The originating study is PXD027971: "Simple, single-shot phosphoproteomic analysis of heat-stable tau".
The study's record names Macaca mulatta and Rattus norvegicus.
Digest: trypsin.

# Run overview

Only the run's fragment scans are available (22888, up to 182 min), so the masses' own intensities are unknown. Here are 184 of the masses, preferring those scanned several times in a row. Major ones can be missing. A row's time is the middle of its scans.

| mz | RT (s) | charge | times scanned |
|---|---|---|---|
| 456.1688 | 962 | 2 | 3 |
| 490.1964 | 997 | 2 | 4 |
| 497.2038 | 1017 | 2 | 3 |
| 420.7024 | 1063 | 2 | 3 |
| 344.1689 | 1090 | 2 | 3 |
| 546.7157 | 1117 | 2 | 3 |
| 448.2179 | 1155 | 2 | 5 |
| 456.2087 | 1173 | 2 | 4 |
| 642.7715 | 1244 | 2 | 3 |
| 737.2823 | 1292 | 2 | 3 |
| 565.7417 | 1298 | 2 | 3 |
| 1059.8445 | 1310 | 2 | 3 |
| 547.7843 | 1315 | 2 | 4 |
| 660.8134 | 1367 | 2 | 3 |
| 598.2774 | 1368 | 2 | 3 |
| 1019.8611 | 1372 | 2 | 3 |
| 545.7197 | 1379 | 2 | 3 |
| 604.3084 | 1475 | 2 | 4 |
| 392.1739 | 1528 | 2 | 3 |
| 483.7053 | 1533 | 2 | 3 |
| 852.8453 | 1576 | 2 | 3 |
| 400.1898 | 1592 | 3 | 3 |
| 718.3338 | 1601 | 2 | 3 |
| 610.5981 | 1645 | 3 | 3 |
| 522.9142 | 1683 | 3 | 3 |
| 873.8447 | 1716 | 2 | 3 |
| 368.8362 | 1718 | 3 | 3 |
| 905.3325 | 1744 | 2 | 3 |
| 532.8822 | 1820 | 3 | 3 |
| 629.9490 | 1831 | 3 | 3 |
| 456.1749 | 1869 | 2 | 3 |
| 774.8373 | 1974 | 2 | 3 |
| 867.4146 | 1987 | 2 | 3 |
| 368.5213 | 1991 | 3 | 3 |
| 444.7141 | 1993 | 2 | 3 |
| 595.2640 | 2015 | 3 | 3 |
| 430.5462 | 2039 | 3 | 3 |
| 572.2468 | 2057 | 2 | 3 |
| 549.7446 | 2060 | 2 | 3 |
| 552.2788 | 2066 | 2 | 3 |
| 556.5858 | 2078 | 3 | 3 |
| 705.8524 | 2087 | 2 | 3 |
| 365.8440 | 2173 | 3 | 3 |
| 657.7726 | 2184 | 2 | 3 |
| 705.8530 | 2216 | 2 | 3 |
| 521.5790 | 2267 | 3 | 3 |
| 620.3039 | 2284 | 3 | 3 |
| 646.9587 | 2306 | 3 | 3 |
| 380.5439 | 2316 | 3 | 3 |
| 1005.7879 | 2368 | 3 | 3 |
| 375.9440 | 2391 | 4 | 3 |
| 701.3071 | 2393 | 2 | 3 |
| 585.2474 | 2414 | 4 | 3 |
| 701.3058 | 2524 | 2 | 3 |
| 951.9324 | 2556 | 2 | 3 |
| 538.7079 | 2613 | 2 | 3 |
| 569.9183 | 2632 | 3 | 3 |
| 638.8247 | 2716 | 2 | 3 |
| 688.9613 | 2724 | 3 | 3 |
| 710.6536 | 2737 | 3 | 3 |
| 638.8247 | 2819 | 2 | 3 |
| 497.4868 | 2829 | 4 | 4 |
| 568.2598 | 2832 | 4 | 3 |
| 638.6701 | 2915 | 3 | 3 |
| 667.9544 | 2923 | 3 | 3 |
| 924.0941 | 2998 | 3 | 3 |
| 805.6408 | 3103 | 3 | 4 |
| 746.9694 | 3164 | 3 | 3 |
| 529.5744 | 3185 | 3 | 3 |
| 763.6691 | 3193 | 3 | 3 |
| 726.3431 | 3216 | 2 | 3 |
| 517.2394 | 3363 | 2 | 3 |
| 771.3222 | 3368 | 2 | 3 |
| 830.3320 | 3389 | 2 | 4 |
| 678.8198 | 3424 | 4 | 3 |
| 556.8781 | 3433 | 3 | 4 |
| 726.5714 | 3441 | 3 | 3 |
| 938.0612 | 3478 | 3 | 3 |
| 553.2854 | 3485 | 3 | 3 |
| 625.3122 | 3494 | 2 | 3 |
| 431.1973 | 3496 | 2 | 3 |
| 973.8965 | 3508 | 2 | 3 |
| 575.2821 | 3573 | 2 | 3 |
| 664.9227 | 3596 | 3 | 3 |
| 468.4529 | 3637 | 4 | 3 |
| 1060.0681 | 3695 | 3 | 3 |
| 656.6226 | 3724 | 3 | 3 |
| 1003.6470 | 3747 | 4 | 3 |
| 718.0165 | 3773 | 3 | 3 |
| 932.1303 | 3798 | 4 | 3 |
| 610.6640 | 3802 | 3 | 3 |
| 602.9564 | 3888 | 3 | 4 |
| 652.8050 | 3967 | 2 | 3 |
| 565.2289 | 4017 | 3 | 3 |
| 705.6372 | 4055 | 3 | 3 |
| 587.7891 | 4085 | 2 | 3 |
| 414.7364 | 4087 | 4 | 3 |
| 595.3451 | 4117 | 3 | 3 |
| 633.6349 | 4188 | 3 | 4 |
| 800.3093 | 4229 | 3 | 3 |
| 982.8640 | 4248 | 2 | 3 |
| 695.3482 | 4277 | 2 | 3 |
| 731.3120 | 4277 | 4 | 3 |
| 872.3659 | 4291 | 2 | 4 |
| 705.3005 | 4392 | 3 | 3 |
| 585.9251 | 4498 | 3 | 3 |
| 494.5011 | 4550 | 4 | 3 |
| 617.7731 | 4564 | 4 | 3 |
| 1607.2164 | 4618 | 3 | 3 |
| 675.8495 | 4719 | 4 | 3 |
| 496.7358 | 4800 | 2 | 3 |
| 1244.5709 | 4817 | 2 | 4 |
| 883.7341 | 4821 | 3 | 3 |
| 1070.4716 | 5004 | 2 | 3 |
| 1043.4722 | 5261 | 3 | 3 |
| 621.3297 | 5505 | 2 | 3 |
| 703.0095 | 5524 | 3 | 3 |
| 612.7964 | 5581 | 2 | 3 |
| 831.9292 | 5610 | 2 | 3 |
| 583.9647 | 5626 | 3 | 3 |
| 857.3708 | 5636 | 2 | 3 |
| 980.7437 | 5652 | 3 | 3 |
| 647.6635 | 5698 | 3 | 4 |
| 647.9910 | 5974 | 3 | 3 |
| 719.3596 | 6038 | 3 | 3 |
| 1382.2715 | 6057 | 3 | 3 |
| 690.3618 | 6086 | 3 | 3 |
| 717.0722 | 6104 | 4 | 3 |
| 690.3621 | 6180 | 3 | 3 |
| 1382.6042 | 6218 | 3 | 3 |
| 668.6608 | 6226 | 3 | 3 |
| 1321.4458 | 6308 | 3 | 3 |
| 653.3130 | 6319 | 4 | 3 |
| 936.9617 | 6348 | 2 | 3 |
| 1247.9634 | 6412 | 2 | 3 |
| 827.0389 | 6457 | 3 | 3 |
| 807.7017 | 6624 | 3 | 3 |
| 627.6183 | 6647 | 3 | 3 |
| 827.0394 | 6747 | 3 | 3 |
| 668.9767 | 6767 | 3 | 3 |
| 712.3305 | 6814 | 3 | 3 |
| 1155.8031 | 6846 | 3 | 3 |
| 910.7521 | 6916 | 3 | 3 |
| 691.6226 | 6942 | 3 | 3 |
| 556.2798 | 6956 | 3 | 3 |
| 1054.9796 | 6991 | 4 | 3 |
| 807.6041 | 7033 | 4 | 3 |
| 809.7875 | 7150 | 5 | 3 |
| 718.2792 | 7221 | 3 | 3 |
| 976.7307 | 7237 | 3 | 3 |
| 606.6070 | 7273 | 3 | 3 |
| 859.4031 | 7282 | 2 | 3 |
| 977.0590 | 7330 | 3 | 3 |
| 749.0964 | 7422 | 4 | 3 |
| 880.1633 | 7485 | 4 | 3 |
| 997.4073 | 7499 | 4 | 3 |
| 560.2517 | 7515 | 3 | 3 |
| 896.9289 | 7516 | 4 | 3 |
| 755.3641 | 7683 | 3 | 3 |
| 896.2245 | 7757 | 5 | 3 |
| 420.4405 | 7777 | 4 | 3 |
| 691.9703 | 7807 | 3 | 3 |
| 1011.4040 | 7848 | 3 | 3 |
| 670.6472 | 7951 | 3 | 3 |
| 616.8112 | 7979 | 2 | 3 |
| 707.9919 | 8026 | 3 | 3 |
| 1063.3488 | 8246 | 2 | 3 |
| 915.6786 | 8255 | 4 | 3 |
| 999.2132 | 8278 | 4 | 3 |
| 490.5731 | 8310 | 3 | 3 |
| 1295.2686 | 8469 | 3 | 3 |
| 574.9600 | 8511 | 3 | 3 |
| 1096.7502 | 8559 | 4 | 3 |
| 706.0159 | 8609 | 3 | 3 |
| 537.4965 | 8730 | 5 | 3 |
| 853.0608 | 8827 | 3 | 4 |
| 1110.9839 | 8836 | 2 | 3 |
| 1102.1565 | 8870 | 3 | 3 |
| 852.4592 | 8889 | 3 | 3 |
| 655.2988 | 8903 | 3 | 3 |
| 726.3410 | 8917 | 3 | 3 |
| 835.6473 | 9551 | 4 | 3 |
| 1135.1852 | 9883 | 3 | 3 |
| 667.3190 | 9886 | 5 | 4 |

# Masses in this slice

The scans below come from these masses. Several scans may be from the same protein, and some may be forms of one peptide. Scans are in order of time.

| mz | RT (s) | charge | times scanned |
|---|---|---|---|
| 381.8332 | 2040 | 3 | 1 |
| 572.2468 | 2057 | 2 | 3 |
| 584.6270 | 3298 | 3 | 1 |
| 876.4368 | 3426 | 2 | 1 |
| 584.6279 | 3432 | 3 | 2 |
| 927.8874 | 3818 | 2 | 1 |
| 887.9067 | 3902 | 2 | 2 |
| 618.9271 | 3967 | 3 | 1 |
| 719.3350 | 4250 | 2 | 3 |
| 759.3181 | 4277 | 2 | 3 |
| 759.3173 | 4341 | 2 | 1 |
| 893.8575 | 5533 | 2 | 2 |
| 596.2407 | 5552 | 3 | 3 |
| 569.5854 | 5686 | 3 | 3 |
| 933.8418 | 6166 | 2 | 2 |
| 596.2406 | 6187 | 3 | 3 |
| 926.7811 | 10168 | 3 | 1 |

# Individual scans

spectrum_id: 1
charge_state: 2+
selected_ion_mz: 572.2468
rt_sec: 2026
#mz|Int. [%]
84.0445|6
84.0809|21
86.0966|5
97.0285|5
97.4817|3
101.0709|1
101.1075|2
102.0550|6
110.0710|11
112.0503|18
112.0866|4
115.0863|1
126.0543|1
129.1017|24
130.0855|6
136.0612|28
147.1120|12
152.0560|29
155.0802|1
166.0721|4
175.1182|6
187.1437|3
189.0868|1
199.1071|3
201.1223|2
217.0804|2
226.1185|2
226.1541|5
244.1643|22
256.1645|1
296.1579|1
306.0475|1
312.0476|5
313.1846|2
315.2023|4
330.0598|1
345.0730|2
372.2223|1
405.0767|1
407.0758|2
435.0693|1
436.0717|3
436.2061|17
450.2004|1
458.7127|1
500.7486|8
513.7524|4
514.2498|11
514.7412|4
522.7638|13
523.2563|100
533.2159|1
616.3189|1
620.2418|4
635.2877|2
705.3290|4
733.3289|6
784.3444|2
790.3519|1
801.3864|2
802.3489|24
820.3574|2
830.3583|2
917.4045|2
Candidate: SREC[Carbamidomethyl]SLS[Phospho]PK
Probability: 0.99
Protein: Dematin actin binding protein (Dmtn, A0A8I6AT61, Rattus norvegicus)
Annotated peaks: parent-H3PO4^2 523.2563, b7-H3PO4 802.3489, y1-H2O 129.1017, y2 244.1643, imm K-NH3 84.0809, y1 147.1120, y1-NH3 130.0855, b6 733.3289, imm E 102.0550, imm E-H2O 84.0445, y2-H2O 226.1541, imm L/I 86.0966, a6 705.3290, b5 620.2418, imm R-NH3 112.0866, y3-H3PO4 313.1846, imm K 101.1075, b4 533.2159, b8-H3PO4^2 450.2004

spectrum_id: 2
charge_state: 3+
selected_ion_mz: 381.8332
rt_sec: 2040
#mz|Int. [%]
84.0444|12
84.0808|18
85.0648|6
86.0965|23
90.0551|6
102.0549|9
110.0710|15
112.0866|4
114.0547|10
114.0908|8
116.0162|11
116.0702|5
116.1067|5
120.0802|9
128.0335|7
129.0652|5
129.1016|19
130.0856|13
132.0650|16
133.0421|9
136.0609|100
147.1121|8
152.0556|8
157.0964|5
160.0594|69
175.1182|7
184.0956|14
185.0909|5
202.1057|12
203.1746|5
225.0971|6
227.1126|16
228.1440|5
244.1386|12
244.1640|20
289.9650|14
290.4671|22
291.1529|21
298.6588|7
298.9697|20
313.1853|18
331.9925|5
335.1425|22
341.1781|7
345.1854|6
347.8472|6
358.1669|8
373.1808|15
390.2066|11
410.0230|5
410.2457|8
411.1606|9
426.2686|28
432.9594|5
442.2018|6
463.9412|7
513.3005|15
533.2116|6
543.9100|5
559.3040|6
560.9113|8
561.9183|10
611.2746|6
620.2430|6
The same neutral mass as scan 1, in a different charge state and at about the same time. The peaks in common include that scan's b4, b5, y1 and y2.
Candidate: SREC[Carbamidomethyl]SLS[Phospho]PK
Probability: 0.99
Protein: Dematin actin binding protein (Dmtn, A0A8I6AT61, Rattus norvegicus)
Annotated peaks: y4-H3PO4 426.2686, imm L/I 86.0965, y2 244.1640, y1-H2O 129.1016, imm K-NH3 84.0808, y3-H3PO4 313.1853, b2-NH3 227.1126, b3 373.1808, y5-H3PO4 513.3005, y1-NH3 130.0856, b2 244.1386, imm E-H2O 84.0444, imm C(cam) 133.0421, y3 411.1606, imm E 102.0549, y1 147.1121, y5 611.2746, b5 620.2430, a3 345.1854, b4 533.2116, y3-H3PO4^2 157.0964, imm R-NH3 112.0866

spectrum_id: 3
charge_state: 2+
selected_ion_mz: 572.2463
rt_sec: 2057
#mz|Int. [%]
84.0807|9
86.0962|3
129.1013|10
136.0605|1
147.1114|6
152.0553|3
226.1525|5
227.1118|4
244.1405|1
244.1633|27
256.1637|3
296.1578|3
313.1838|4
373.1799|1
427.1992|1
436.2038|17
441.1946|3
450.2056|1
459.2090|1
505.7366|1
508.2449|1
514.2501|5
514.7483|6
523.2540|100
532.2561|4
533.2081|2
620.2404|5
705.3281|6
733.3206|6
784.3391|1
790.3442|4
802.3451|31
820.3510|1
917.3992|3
The same neutral mass as scan 2, at another charge and at about the same time. The peaks in common include that scan's b2, b3, b4, b5, y1 and y2.
Candidate: SREC[Carbamidomethyl]SLS[Phospho]PK
Probability: 0.99
Protein: Dematin actin binding protein (Dmtn, A0A8I6AT61, Rattus norvegicus)
Annotated peaks: parent-H3PO4^2 523.2540, b7-H3PO4 802.3451, y2 244.1633, y1-H2O 129.1013, imm K-NH3 84.0807, b6 733.3206, a6 705.3281, y1 147.1114, y2-H2O 226.1525, b5 620.2404, b2-NH3 227.1118, y3-H3PO4 313.1838, imm L/I 86.0962, b4 533.2081, b3 373.1799, b8-H3PO4^2 450.2056, b2 244.1405

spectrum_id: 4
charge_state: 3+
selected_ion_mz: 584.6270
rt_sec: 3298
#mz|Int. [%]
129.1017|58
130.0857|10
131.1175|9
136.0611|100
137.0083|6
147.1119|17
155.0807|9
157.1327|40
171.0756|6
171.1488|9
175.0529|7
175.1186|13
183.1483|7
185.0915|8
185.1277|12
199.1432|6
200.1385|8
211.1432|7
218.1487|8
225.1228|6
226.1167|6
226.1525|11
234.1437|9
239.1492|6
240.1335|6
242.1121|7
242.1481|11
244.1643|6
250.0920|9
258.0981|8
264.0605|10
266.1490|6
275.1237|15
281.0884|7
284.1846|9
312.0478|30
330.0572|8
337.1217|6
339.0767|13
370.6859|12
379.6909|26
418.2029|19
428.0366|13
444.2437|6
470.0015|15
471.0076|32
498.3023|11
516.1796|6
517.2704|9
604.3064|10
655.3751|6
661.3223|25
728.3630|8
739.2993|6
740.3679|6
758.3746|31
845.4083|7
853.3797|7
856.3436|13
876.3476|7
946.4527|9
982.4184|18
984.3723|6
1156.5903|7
Candidate: LQKQPLTSPGSVSSS[Phospho]R
Probability: 0.40
Also possible: LQKQPLTSPGSVS[Phospho]SSR [0.35]; LQKQPLTSPGSVSS[Phospho]SR [0.25]
Positional isomers that this scan does not fully resolve.
Protein: Dematin actin binding protein (Dmtn, A0A8I6AT61, Rattus norvegicus)
Annotated peaks under the best match: y8-H3PO4 758.3746, y8-H3PO4^2 379.6909, y7-H3PO4 661.3223, y4-H3PO4 418.2029, y1 175.1186, y8 856.3436, b4 498.3023, b2 242.1481, y6-H3PO4 604.3064, y10-H3PO4 946.4527, y5-H3PO4 517.2704, y12-H3PO4 1156.5903, y9-H3PO4 845.4083, internal SPG 242.1121, y4 516.1796, b2-NH3 225.1228

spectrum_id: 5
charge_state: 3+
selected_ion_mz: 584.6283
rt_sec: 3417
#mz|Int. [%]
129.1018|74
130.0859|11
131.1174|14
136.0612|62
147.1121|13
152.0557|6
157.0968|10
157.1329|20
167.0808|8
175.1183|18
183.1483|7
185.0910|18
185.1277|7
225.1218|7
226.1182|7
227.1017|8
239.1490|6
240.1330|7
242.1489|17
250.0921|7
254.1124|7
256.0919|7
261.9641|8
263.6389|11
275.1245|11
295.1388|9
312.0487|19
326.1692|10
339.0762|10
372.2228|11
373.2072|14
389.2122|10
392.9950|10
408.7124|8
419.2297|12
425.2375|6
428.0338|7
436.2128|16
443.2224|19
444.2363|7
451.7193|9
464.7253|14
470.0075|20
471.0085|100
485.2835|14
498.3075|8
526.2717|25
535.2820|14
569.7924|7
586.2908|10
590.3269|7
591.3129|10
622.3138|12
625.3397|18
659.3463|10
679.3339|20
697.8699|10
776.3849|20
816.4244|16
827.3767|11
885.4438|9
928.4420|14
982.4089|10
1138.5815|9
Candidate: LQKQPLTS[Phospho]PGSVSSSR
Probability: 0.75
Also possible: LQKQPLT[Phospho]SPGSVSSSR [0.10]
Positional isomers that this scan does not fully resolve.
Protein: Dematin actin binding protein (Dmtn, A0A8I6AT61, Rattus norvegicus)
Annotated peaks under the best match: y7 679.3339, y8 776.3849, y1 175.1183, b2 242.1489, y4 436.2128, y5 535.2820, y6 622.3138, b2-NH3 225.1218

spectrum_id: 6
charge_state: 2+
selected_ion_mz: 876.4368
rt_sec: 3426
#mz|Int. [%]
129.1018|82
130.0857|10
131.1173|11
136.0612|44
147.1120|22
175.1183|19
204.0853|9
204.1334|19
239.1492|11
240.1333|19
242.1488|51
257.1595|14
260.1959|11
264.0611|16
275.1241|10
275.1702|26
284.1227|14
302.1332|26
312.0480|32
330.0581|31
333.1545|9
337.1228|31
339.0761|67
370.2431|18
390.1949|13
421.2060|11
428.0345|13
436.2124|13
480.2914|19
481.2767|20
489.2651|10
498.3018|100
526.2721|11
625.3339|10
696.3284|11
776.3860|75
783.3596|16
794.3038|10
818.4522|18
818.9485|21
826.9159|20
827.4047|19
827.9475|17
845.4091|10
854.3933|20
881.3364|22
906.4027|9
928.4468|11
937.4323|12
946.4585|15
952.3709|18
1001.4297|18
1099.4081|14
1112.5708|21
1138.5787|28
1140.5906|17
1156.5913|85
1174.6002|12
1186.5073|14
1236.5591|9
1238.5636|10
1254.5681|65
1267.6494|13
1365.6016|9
Candidate: LQKQPLTS[Phospho]PGSVSSSR
Probability: 0.95
Protein: Dematin actin binding protein (Dmtn, A0A8I6AT61, Rattus norvegicus)
Annotated peaks: b4 498.3018, y12-H3PO4 1156.5913, y8 776.3860, y12 1254.5681, b2 242.1488, b4-NH3 481.2767, b4-H2O 480.2914, y1 175.1183, b3 370.2431, y10-H3PO4 946.4585, y4 436.2124, y9-H3PO4 845.4091, y13-NH3 1365.6016, y12-H2O 1236.5591

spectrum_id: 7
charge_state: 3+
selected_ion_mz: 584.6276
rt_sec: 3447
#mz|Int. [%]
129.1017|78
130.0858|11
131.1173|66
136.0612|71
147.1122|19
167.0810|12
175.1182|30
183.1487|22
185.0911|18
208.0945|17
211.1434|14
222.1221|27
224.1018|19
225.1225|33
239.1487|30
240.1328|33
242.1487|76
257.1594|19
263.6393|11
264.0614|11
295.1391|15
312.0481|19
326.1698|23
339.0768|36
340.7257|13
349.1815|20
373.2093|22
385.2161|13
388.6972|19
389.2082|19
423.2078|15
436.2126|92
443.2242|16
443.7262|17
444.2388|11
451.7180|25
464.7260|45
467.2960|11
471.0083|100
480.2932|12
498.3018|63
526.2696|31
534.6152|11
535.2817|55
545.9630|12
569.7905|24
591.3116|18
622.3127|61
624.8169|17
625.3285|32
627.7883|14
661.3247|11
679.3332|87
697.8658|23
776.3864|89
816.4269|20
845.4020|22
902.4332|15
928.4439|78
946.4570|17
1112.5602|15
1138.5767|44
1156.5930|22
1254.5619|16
The same neutral mass as scan 6, at another charge and at about the same time. Shared peaks include that scan's b2, b4, y1, y4, y8 and y12.
Candidate: LQKQPLTS[Phospho]PGSVSSSR
Probability: 0.98
Protein: Dematin actin binding protein (Dmtn, A0A8I6AT61, Rattus norvegicus)
Annotated peaks: y4 436.2126, y8 776.3864, y7 679.3332, b2 242.1487, b4 498.3018, y6 622.3127, y5 535.2817, b2-NH3 225.1225, y1 175.1182, y12-H3PO4 1156.5930, y9-H3PO4 845.4020, y3 349.1815, y8^2 388.6972, y10-H3PO4 946.4570, y12 1254.5619, y9-H3PO4^2 423.2078, y12^2 627.7883, internal QKQ 385.2161, b4-H2O 480.2932, internal KQPL 467.2960, y7-H2O 661.3247

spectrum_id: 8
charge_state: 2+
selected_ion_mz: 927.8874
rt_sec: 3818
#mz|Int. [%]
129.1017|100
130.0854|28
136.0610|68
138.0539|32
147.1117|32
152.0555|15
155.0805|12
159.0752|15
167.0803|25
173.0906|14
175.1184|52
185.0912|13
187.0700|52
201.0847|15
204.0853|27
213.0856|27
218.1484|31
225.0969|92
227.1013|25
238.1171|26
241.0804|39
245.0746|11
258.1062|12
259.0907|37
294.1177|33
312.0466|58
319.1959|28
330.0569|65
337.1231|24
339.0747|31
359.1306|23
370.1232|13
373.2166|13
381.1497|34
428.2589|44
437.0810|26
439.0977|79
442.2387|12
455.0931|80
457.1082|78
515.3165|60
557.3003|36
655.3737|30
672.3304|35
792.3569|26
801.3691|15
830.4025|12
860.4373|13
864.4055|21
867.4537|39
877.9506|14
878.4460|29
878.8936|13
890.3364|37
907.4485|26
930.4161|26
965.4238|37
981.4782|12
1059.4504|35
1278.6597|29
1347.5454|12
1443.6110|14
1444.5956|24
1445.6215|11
Candidate: SHS[Phospho]SPSLNPDAS[Phospho]PVTAK
Probability: 0.55
Also possible: SHSS[Phospho]PSLNPDAS[Phospho]PVTAK [0.35]
Positional isomers that this scan does not fully resolve.
Protein: Pleckstrin and Sec7 domain containing 3 (Psd3, D4A404, Rattus norvegicus)
Annotated peaks under the best match: y1-H2O 129.1017, b2 225.0969, y5 515.3165, y9-H3PO4 867.4537, y9 965.4238, b8 890.3364, b4-H3PO4 381.1497, b3-H3PO4 294.1177, y1 147.1117, y2 218.1484, y7-H3PO4 655.3737, y13-H3PO4 1278.6597, y1-NH3 130.0854, y3 319.1959, b8-H3PO4 792.3569, parent-H3PO4^2 878.8936

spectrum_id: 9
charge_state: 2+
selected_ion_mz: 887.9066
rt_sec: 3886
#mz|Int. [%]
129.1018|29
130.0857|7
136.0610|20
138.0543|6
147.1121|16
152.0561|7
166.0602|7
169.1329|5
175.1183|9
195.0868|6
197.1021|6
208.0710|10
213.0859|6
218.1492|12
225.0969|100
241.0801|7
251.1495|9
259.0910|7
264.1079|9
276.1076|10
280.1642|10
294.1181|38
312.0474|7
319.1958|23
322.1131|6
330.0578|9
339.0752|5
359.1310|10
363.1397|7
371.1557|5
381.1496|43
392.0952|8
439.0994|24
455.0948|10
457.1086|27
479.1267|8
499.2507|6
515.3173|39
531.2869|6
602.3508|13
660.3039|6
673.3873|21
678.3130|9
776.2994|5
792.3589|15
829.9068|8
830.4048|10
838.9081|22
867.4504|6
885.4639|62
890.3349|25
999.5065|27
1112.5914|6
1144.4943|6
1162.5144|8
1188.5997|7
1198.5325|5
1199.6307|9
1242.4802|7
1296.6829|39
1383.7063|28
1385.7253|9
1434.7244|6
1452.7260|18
Candidate: SHS[Phospho]SPSLNPDASPVTAK
Probability: 0.98
Protein: Pleckstrin and Sec7 domain containing 3 (Psd3, D4A404, Rattus norvegicus)
Annotated peaks: b2 225.0969, y9 885.4639, b4-H3PO4 381.1496, y13 1296.6829, y5 515.3173, b3-H3PO4 294.1181, y1-H2O 129.1018, y14 1383.7063, y10 999.5065, b8 890.3349, y3 319.1958, parent-H3PO4^2 838.9081, y7 673.3873, y15-H3PO4 1452.7260, y1 147.1121, b8-H3PO4 792.3589, y6 602.3508, y2 218.1492, b7-H3PO4 678.3130, y12 1199.6307, b12-H3PO4 1162.5144, b3 392.0952, b4 479.1267, b12-H2O 1242.4802, y1-NH3 130.0857, a2 197.1021, y9-H2O 867.4504, internal PD 213.0859, y11 1112.5914, b7 776.2994, internal PDAS 371.1557

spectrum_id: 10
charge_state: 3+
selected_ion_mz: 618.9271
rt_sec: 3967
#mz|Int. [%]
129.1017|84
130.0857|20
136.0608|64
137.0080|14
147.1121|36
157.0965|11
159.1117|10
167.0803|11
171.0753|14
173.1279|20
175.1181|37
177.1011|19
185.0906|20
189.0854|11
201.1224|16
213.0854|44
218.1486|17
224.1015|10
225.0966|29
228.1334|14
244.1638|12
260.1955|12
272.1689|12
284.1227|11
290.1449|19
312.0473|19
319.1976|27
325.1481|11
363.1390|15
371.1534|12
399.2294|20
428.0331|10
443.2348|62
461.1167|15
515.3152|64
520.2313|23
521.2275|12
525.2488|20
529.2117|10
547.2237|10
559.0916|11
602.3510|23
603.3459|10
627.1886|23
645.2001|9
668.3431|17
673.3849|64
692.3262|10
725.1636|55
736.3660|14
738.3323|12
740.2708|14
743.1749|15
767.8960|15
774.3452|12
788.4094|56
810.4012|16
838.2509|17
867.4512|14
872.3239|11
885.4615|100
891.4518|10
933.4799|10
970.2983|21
Against scan 9, the neutral mass is about 79.96 Da heavier. Recurring here: that scan's b2, y1, y2, y3, y5, y6, y7 and y9. Moved by the same mass: scan 9's b4 to 559.0916, b8 to 970.2983.
Candidate: SHS[Phospho]S[Phospho]PSLNPDASPVTAK
Probability: 0.95
Protein: Pleckstrin and Sec7 domain containing 3 (Psd3, D4A404, Rattus norvegicus)
Annotated peaks: y9 885.4615, y1-H2O 129.1017, y7 673.3849, y5 515.3152, y9^2 443.2348, y8 788.4094, b6-H2O 725.1636, internal PD 213.0854, y1 147.1121, b2 225.0966, y3 319.1976, y6 602.3510, b8 970.2983, internal PS 185.0906, y1-NH3 130.0857, b7-H2O 838.2509, y2 218.1486, y2-NH3 201.1224, b4-H3PO4 461.1167, b6 743.1749, y9-H2O 867.4512, internal LN 228.1334, internal PDAS 371.1534, b4 559.0916, b8-H3PO4 872.3239, internal PS-CO 157.0965, internal PDA 284.1227, internal PS-H2O 167.0803, b6-H3PO4 645.2001

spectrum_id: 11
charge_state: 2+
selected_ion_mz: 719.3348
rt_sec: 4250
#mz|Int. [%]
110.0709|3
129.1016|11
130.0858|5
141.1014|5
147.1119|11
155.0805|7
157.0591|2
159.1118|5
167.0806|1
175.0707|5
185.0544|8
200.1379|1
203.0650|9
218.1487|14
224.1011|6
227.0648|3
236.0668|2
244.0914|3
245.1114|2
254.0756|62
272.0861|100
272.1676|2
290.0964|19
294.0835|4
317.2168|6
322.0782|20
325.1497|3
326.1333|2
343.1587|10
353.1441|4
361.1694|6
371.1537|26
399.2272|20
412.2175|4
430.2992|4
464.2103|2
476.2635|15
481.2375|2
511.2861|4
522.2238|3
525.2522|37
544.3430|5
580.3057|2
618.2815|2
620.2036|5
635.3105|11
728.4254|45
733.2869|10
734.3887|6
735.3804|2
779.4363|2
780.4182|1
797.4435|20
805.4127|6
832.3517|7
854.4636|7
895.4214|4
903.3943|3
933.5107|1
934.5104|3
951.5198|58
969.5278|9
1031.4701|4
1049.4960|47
Candidate: DSSVPGS[Phospho]PSNIVAK
Probability: 0.99
Protein: Dematin actin binding protein (Dmtn, A0A8I6AT61, Rattus norvegicus)
Annotated peaks: b3-H2O 272.0861, y10-H3PO4 951.5198, y10 1049.4960, y7 728.4254, y10^2 525.2522, b4-H2O 371.1537, y8-H3PO4^2 399.2272, y8-H3PO4 797.4435, internal PGS[Phospho] 322.0782, b3 290.0964, y10-H3PO4^2 476.2635, y2 218.1487, y1 147.1119, y1-H2O 129.1016, b2 203.0650, b2-H2O 185.0544, internal PG 155.0805, y9-H3PO4 854.4636, y3 317.2168, a2 175.0707, y1-NH3 130.0858, internal PGS[Phospho]PSN 620.2036, y5 544.3430, y8 895.4214, y4 430.2992, internal PSNI 412.2175, internal PSNIV 511.2861, y2-H2O 200.1379

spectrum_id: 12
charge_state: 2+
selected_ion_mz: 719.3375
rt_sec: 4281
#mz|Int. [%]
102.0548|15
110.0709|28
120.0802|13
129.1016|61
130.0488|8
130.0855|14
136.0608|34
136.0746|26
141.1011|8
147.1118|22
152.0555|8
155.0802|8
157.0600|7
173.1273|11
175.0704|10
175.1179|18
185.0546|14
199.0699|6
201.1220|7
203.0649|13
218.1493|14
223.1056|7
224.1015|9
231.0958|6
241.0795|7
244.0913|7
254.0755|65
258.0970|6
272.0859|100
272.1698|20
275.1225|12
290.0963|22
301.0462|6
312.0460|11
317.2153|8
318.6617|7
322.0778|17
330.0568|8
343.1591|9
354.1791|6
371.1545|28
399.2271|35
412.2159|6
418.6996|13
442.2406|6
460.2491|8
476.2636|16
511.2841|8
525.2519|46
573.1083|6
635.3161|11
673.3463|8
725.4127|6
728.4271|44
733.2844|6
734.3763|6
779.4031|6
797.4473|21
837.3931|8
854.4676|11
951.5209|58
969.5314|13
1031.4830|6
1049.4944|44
The same precursor as scan 11. Shared peaks include that scan's b2, b3, y1, y2, y3, y7, y10 and y10^2.
Candidate: DSSVPGS[Phospho]PSNIVAK
Probability: 0.99
Protein: Dematin actin binding protein (Dmtn, A0A8I6AT61, Rattus norvegicus)
Annotated peaks: b3-H2O 272.0859, y1-H2O 129.1016, y10-H3PO4 951.5209, y10^2 525.2519, y10 1049.4944, y7 728.4271, y8-H3PO4^2 399.2271, b4-H2O 371.1545, b3 290.0963, y1 147.1118, y8-H3PO4 797.4473, internal PGS[Phospho] 322.0778, y10-H3PO4^2 476.2636, b2-H2O 185.0546, y2 218.1493, y1-NH3 130.0855, b2 203.0649, y9-H3PO4 854.4676, a2 175.0704, internal PSNIV 511.2841, y3 317.2153, internal PG 155.0802, y2-NH3 201.1220, internal PSNI 412.2159, y10-H2O 1031.4830

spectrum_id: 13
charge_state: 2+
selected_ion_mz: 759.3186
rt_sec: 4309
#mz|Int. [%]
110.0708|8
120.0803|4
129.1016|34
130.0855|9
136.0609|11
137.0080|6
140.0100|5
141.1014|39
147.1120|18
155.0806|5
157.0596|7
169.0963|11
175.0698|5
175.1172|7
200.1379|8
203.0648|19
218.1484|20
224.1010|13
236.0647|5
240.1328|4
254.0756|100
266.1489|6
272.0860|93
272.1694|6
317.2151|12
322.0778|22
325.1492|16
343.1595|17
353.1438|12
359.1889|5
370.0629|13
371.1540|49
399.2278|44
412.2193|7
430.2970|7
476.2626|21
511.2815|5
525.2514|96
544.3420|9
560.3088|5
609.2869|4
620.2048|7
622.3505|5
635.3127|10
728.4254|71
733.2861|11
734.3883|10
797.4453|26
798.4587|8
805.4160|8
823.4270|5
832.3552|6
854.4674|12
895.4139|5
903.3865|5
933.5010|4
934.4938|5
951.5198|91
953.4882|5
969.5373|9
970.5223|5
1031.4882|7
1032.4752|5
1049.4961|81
Against scan 12, the neutral mass is about 79.96 Da heavier. Shared peaks include that scan's b2, y1, y2, y3, y7, y10 and y10^2. Shifted by that mass: that scan's b3 to 370.0629.
Candidate: DSS[Phospho]VPGS[Phospho]PSNIVAK
Probability: 0.95
Protein: Dematin actin binding protein (Dmtn, A0A8I6AT61, Rattus norvegicus)
Annotated peaks: y10^2 525.2514, b3-H3PO4 272.0860, y10-H3PO4 951.5198, y10 1049.4961, y7 728.4254, b4-H3PO4 371.1540, y8-H3PO4^2 399.2278, y1-H2O 129.1016, y8-H3PO4 797.4453, internal PGS[Phospho] 322.0778, y10-H3PO4^2 476.2626, y2 218.1484, b2 203.0648, y1 147.1120, b3 370.0629, y3 317.2151, y9-H3PO4 854.4674, y1-NH3 130.0855, y5 544.3420, y2-H2O 200.1379, y10-H2O 1031.4882, y4 430.2970, internal PGS[Phospho]PSN 620.2048, internal PSNI 412.2193, internal PSNIV 511.2815, internal PG 155.0806, y8 895.4139, a2 175.0698, y10-NH3 1032.4752

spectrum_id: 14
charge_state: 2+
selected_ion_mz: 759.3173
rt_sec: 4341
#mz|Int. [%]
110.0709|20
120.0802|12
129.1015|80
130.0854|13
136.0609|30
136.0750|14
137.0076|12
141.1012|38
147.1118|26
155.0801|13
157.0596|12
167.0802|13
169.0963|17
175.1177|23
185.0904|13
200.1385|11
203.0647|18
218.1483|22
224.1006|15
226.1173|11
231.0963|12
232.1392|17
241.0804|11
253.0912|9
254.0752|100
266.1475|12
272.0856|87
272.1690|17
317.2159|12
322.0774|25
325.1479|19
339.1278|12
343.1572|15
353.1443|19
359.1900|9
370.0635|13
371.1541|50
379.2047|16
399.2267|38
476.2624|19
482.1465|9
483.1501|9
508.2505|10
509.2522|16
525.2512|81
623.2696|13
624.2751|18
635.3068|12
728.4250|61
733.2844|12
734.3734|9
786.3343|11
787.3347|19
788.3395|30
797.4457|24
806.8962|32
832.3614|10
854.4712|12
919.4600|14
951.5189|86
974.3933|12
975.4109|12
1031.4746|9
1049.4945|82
Same precursor as scan 13. Shared peaks include scan 13's b2, b3, y1, y2, y3, y7, y10 and y10^2.
Candidate: DSS[Phospho]VPGS[Phospho]PSNIVAK
Probability: 0.90
Also possible: DS[Phospho]SVPGS[Phospho]PSNIVAK [0.10]
Positional isomers that this scan does not fully resolve.
Protein: Dematin actin binding protein (Dmtn, A0A8I6AT61, Rattus norvegicus)
Annotated peaks under the best match: b3-H3PO4 272.0856, y10-H3PO4 951.5189, y10 1049.4945, y10^2 525.2512, y1-H2O 129.1015, y7 728.4250, b4-H3PO4 371.1541, y8-H3PO4^2 399.2267, y1 147.1118, internal PGS[Phospho] 322.0774, y8-H3PO4 797.4457, y2 218.1483, y10-H3PO4^2 476.2624, b2 203.0647, y1-NH3 130.0854, b3 370.0635, internal PS 185.0904, internal PG 155.0801, internal PS-H2O 167.0802, y9-H3PO4 854.4712, y3 317.2159, y2-H2O 200.1385

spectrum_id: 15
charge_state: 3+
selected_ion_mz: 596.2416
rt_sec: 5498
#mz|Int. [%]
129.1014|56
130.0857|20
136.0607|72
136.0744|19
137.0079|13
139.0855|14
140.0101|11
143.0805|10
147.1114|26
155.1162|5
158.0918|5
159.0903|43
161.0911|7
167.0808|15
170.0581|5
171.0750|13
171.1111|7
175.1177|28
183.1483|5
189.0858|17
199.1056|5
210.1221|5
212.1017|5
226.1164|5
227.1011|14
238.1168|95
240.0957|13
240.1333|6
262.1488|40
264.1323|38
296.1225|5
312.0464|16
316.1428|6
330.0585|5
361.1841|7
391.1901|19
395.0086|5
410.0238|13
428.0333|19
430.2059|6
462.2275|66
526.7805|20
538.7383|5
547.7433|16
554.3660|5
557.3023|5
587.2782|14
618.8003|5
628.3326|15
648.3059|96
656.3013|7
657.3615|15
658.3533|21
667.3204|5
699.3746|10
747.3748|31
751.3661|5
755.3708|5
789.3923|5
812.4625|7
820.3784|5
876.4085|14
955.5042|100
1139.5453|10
Candidate: STS[Phospho]PPPS[Phospho]PEVWAESR
Probability: 0.90
Protein: Dematin actin binding protein (Dmtn, A0A8I6AT61, Rattus norvegicus)
Annotated peaks: y5 648.3059, y4 462.2275, imm W 159.0903, y2 262.1488, y6 747.3748, y1 175.1177, y3 391.1901, b2 189.0858, y7 876.4085, b2-H2O 171.0750, y10-H3PO4 1139.5453, a2 161.0911, y5-NH3^2 316.1428, y1-NH3 158.0918, y11-H3PO4^2 618.8003, y12-H3PO4^2 667.3204

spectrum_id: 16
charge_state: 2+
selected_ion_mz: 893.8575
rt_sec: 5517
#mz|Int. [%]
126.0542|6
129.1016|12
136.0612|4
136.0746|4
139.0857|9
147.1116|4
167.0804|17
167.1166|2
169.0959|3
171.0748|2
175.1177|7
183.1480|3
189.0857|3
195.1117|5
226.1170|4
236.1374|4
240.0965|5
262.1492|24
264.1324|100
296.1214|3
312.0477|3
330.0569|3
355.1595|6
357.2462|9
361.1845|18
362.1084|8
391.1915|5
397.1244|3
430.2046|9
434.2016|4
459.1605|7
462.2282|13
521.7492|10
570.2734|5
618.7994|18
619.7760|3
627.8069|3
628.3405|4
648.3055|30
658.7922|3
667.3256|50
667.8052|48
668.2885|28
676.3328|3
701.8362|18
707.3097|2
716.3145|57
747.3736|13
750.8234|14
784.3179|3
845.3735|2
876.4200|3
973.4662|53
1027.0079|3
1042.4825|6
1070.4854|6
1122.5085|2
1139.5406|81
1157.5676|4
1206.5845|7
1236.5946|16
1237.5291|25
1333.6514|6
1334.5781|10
The same neutral mass as scan 15, in a different charge state and at about the same time. Recurring here: scan 15's b2, y1, y2, y3, y4, y5, y6 and y7.
Candidate: STS[Phospho]PPPS[Phospho]PEVWAESR
Probability: 0.99
Protein: Dematin actin binding protein (Dmtn, A0A8I6AT61, Rattus norvegicus)
Annotated peaks: y10-H3PO4 1139.5406, y12^2 716.3145, y8 973.4662, y12-H3PO4^2 667.3256, y5 648.3055, y2 262.1492, y11-H3PO4^2 618.7994, y11-H3PO4 1236.5946, y13-H3PO4^2 750.8234, y6 747.3736, y4 462.2282, y11 1334.5781, y9-H3PO4^2 521.7492, internal S[Phospho]PP 362.1084, y1 175.1177, internal S[Phospho]PPP 459.1605, y9-H3PO4 1042.4825, y12-H3PO4 1333.6514, b4-H3PO4 355.1595, y3 391.1915, internal PP 195.1117, y10-H3PO4^2 570.2734, y7 876.4200, b2 189.0857, y12-H2O^2 707.3097, internal PP-CO 167.1166, b2-H2O 171.0748

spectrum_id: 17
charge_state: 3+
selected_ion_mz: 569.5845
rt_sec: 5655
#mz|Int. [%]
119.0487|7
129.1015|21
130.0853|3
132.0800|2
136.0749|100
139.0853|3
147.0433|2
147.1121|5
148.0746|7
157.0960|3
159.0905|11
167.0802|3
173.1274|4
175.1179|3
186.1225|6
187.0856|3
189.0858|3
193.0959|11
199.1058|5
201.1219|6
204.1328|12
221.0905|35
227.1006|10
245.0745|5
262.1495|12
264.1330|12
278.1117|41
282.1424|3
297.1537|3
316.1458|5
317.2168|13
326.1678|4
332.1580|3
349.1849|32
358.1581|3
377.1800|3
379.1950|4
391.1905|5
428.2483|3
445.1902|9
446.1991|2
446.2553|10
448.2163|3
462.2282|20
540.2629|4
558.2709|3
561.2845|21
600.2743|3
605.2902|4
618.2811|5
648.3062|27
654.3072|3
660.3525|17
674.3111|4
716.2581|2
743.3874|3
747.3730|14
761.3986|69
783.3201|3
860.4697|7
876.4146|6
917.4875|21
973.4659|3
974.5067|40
Compared with scan 16, the neutral mass is about 79.97 Da lighter. Shared peaks include that scan's y1, y2, y3, y4, y5, y6, y7 and y8.
Candidate: STS[Phospho]PPPSPEVWAESR
Probability: 0.75
Also possible: STSPPPS[Phospho]PEVWAESR [0.20]
Positional isomers that this scan does not fully resolve.
Protein: Dematin actin binding protein (Dmtn, A0A8I6AT61, Rattus norvegicus)
Annotated peaks under the best match: y5 648.3062, y4 462.2282, y6 747.3730, y2 262.1495, imm W 159.0905, y7 876.4146, y5-NH3^2 316.1458, y3 391.1905, y1 175.1179, y8 973.4659, b2 189.0858, b7-H2O 716.2581

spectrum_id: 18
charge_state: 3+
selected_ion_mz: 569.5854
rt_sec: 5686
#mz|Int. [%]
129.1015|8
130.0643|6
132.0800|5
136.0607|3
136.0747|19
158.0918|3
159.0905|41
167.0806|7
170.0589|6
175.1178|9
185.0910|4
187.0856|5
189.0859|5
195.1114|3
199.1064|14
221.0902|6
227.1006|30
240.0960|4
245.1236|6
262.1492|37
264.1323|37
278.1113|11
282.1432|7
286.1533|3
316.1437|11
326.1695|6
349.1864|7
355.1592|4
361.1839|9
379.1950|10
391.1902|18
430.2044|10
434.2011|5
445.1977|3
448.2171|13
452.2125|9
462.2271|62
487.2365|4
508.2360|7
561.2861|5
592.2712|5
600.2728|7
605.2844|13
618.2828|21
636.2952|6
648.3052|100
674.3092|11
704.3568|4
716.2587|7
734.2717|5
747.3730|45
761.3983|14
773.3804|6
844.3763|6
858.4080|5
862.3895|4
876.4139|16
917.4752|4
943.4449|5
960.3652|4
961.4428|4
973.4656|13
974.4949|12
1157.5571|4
Relative to scan 16, the neutral mass is about 79.97 Da lighter. Shared peaks include scan 16's y1, y2, y3, y4, y5, y6, y7 and y8.
Candidate: STS[Phospho]PPPSPEVWAESR
Probability: 0.95
Protein: Dematin actin binding protein (Dmtn, A0A8I6AT61, Rattus norvegicus)
Annotated peaks: y5 648.3052, y4 462.2271, y6 747.3730, imm W 159.0905, internal PPS-H2O 264.1323, y2 262.1492, internal PE 227.1006, y3 391.1902, y7 876.4139, internal PE-CO 199.1064, y8 973.4656, internal PPPSPE 605.2844, y5-NH3^2 316.1437, internal PPPS 379.1950, b5-H3PO4 452.2125, y1 175.1178, internal PS-H2O 167.0806, b7-H2O 716.2587, internal PPS 282.1432, internal PPSPE 508.2360, b7-H3PO4 636.2952, internal PEV 326.1695, y2-NH3 245.1236, b7 734.2717, b2 189.0859, y7-H2O 858.4080, b9-H3PO4 862.3895, b4-H3PO4 355.1592, y10 1157.5571, y8^2 487.2365, internal PS 185.0910, b9 960.3652, internal VW 286.1533, y1-NH3 158.0918, internal PP 195.1114, y4-NH3 445.1977

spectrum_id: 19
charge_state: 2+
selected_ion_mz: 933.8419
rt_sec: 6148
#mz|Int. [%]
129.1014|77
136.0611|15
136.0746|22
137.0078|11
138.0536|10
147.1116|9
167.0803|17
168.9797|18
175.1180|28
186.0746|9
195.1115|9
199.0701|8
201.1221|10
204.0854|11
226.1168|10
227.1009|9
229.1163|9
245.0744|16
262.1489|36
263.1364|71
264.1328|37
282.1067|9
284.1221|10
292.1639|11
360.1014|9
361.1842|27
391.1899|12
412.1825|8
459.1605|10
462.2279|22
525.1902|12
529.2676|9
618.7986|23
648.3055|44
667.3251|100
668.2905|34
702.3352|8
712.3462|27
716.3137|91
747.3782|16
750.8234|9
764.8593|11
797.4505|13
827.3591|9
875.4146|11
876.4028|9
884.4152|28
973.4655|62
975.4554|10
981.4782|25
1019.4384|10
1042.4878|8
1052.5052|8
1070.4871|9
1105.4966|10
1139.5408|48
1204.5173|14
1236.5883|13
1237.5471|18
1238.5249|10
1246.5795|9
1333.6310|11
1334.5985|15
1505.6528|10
Relative to scan 15, this peptide measures about 79.97 Da heavier. The peaks in common include that scan's y1, y2, y3, y4, y5 and y6.
Candidate: S[Phospho]TS[Phospho]PPPS[Phospho]PEVWAESR
Probability: 0.75
Also possible: ST[Phospho]S[Phospho]PPPS[Phospho]PEVWAESR [0.25]
Positional isomers that this scan does not fully resolve.
Protein: Dematin actin binding protein (Dmtn, A0A8I6AT61, Rattus norvegicus)
Annotated peaks under the best match: y12-H3PO4^2 667.3251, y12^2 716.3137, y8 973.4655, y10-H3PO4 1139.5408, y5 648.3055, y2 262.1489, y1 175.1180, y11-H3PO4^2 618.7986, y4 462.2279, y6 747.3782, y11-H3PO4 1236.5883, y3 391.1899, internal PPP 292.1639, y12-H3PO4 1333.6310, internal S[Phospho]PPP 459.1605, internal EV-CO 201.1221, internal PE 227.1009, internal EV 229.1163, internal PP 195.1115, y13-H3PO4^2 750.8234, y9-H3PO4 1042.4878

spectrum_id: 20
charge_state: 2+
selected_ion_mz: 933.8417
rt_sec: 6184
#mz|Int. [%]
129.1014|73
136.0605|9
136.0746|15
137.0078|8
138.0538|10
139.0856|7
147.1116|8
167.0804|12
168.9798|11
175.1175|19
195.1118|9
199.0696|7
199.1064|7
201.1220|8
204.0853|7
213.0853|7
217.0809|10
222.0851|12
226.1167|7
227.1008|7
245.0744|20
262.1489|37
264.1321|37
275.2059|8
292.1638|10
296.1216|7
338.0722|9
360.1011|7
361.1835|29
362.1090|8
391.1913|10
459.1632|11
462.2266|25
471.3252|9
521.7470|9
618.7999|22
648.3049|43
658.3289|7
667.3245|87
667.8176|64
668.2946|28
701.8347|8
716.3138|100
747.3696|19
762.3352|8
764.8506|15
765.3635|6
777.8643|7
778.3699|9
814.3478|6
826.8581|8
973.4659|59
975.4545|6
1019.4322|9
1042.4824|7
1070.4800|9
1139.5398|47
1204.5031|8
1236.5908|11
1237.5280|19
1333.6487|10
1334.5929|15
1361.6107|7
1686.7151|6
Against scan 15, the neutral mass is about 79.97 Da heavier. Shared peaks include that scan's y1, y2, y3, y4, y5 and y6.
Candidate: S[Phospho]TS[Phospho]PPPS[Phospho]PEVWAESR
Probability: 0.70
Also possible: ST[Phospho]S[Phospho]PPPS[Phospho]PEVWAESR [0.20]; S[Phospho]T[Phospho]SPPPS[Phospho]PEVWAESR [0.10]
Positional isomers that this scan does not fully resolve.
Protein: Dematin actin binding protein (Dmtn, A0A8I6AT61, Rattus norvegicus)
Annotated peaks under the best match: y12^2 716.3138, y12-H3PO4^2 667.3245, y8 973.4659, y10-H3PO4 1139.5398, y5 648.3049, y2 262.1489, y4 462.2266, y11-H3PO4^2 618.7999, y6 747.3696, y1 175.1175, internal S[Phospho]PPP 459.1632, y11-H3PO4 1236.5908, internal PPP 292.1638, internal ES 217.0809, y3 391.1913, y12-H3PO4 1333.6487, b3-H3PO4 338.0722, y9-H3PO4^2 521.7470, internal PP 195.1118, internal S[Phospho]PP 362.1090, internal PE-CO 199.1064, internal PE 227.1008, y9-H3PO4 1042.4824, internal ES-H2O 199.0696

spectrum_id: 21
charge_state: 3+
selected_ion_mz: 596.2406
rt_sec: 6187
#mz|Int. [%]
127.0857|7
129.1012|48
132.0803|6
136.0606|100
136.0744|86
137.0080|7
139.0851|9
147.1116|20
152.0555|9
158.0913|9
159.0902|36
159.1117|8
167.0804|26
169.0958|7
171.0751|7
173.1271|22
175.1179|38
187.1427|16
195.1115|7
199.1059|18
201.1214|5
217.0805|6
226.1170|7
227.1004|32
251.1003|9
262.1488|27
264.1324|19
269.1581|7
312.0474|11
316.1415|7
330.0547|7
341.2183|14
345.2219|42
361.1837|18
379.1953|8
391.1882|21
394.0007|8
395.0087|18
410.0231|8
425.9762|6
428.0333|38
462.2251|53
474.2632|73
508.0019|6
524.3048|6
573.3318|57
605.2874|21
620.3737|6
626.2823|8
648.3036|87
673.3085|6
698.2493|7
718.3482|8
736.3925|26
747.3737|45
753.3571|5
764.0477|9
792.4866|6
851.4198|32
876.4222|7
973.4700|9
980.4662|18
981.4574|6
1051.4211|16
Candidate: STS[Phospho]PPPS[Phospho]PEVWAESR
Probability: 0.45
Also possible: S[Phospho]TSPPPS[Phospho]PEVWAESR [0.15]; ST[Phospho]SPPPS[Phospho]PEVWAESR [0.15]; ST[Phospho]S[Phospho]PPPSPEVWAESR [0.10]
Positional isomers that this scan does not fully resolve.
Protein: Dematin actin binding protein (Dmtn, A0A8I6AT61, Rattus norvegicus)
Annotated peaks under the best match: y5 648.3036, y4 462.2251, y6 747.3737, y1 175.1179, imm W 159.0902, y2 262.1488, y3 391.1882, y1-NH3 158.0913, y8 973.4700, y7 876.4222, b2-H2O 171.0751, y5-NH3^2 316.1415
Probably mixed in: NKDQGTYEDYVEGLR (3+), giving y3 345.2219, y4 474.2632, y5 573.3318, y6 736.3925, y7 851.4198, y8 980.4662, b9 1051.4211

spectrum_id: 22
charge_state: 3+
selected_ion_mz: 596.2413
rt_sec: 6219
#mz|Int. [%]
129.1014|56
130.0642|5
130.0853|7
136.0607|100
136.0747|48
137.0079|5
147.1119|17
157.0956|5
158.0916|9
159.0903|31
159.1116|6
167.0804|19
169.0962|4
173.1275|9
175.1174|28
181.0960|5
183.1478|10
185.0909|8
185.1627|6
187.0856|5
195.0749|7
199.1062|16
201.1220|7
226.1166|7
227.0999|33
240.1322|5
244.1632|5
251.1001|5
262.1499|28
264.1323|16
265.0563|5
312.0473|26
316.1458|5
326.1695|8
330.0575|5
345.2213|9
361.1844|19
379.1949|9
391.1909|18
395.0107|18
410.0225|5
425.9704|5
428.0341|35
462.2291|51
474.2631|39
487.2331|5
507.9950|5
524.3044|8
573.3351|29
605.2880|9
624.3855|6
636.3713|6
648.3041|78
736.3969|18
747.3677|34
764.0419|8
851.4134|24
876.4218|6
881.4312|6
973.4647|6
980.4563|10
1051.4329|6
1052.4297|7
Candidate: STS[Phospho]PPPS[Phospho]PEVWAESR
Probability: 0.45
Also possible: S[Phospho]TS[Phospho]PPPSPEVWAESR [0.15]; S[Phospho]TSPPPS[Phospho]PEVWAESR [0.15]; ST[Phospho]S[Phospho]PPPSPEVWAESR [0.10]
Positional isomers that this scan does not fully resolve.
Protein: Dematin actin binding protein (Dmtn, A0A8I6AT61, Rattus norvegicus)
Annotated peaks under the best match: y5 648.3041, y4 462.2291, y6 747.3677, imm W 159.0903, y2 262.1499, y1 175.1174, y3 391.1909, y1-NH3 158.0916, internal PEV 326.1695, y8 973.4647, y7 876.4218, y8^2 487.2331, y5-NH3^2 316.1458
Probably mixed in: NKDQGTYEDYVEGLR (3+), giving y3 345.2213, y4 474.2631, y6 736.3969, y7 851.4134, y8 980.4563

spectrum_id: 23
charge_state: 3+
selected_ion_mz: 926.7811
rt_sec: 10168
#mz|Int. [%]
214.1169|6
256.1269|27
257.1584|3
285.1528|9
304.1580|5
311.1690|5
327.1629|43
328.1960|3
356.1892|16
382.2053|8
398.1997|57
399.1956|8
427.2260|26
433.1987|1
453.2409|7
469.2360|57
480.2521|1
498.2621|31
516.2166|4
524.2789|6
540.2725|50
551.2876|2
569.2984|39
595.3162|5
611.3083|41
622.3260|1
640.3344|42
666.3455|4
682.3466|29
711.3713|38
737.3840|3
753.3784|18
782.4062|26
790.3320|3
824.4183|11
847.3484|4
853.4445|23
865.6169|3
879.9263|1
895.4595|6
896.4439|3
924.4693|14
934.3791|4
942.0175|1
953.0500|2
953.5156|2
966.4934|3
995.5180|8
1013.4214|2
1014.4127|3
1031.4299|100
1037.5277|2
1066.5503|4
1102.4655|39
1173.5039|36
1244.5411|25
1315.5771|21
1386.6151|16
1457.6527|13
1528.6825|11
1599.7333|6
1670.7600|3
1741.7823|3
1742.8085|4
Candidate: [Acetyl]-AAAAAAAAAAAAAAAAAAAAAAAAPSGGGGGEEER
Probability: 0.99
Protein: Isoform B of Methyl-CpG-binding protein 2 (Mecp2, Q00566-2, Rattus norvegicus)
Annotated peaks: y11 1031.4299, b5 398.1997, b6 469.2360, b7 540.2725, b4 327.1629, b8 611.3083, y12 1102.4655, y13 1173.5039, b9 682.3466, b3 256.1269, y14 1244.5411, y15 1315.5771, b10 753.3784, y16 1386.6151, y17 1457.6527, b11 824.4183, y18 1528.6825, internal AAAA 285.1528, internal AAA 214.1169, y19 1599.7333, b12 895.4595, internal AAAP 311.1690, y2 304.1580, y9 847.3484, y10 934.3791, y11^2 516.2166, y20 1670.7600, y21 1741.7823, b13 966.4934, y11-NH3 1014.4127, y8 790.3320, y11-H2O 1013.4214, b14 1037.5277, y3 433.1987

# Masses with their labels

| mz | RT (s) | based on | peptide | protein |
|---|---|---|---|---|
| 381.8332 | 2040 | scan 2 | SREC[Carbamidomethyl]SLS[Phospho]PK | Dmtn |
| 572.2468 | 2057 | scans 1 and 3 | SREC[Carbamidomethyl]SLS[Phospho]PK | Dmtn |
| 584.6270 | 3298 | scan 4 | LQKQPLTSPGSVSSS[Phospho]R (site uncertain) | Dmtn |
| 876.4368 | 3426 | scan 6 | LQKQPLTS[Phospho]PGSVSSSR | Dmtn |
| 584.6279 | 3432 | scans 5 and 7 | LQKQPLTS[Phospho]PGSVSSSR | Dmtn |
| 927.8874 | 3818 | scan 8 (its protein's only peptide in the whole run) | SHS[Phospho]SPSLNPDAS[Phospho]PVTAK (site uncertain) | Psd3 (rests on one peptide) |
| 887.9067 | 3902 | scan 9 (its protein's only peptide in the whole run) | SHS[Phospho]SPSLNPDASPVTAK | Psd3 (rests on one peptide) |
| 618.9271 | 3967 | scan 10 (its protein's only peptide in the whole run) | SHS[Phospho]S[Phospho]PSLNPDASPVTAK | Psd3 (rests on one peptide) |
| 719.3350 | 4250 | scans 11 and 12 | DSSVPGS[Phospho]PSNIVAK | Dmtn |
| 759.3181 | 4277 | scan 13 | DSS[Phospho]VPGS[Phospho]PSNIVAK | Dmtn |
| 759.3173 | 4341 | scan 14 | DSS[Phospho]VPGS[Phospho]PSNIVAK (site uncertain) | Dmtn |
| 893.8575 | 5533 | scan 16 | STS[Phospho]PPPS[Phospho]PEVWAESR | Dmtn |
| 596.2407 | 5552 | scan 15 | STS[Phospho]PPPS[Phospho]PEVWAESR | Dmtn |
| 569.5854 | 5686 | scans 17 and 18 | STS[Phospho]PPPSPEVWAESR | Dmtn |
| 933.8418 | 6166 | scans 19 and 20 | S[Phospho]TS[Phospho]PPPS[Phospho]PEVWAESR (site uncertain) | Dmtn |
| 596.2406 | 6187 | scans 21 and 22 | STS[Phospho]PPPS[Phospho]PEVWAESR (site uncertain) | Dmtn |
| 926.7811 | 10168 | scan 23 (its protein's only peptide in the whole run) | [Acetyl]-AAAAAAAAAAAAAAAAAAAAAAAAPSGGGGGEEER | Mecp2 (rests on one peptide) |

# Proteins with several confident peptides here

- Scans 1, 2, 3, 4, 5, 6, 7, 11, 12, 13, 14, 15, 16, 17, 18, 19, 20, 21 and 22: 4 peptides of Dematin actin binding protein (Dmtn, A0A8I6AT61, Rattus norvegicus). These scans cover residues 4-33 and 81-104 of its 405 residues.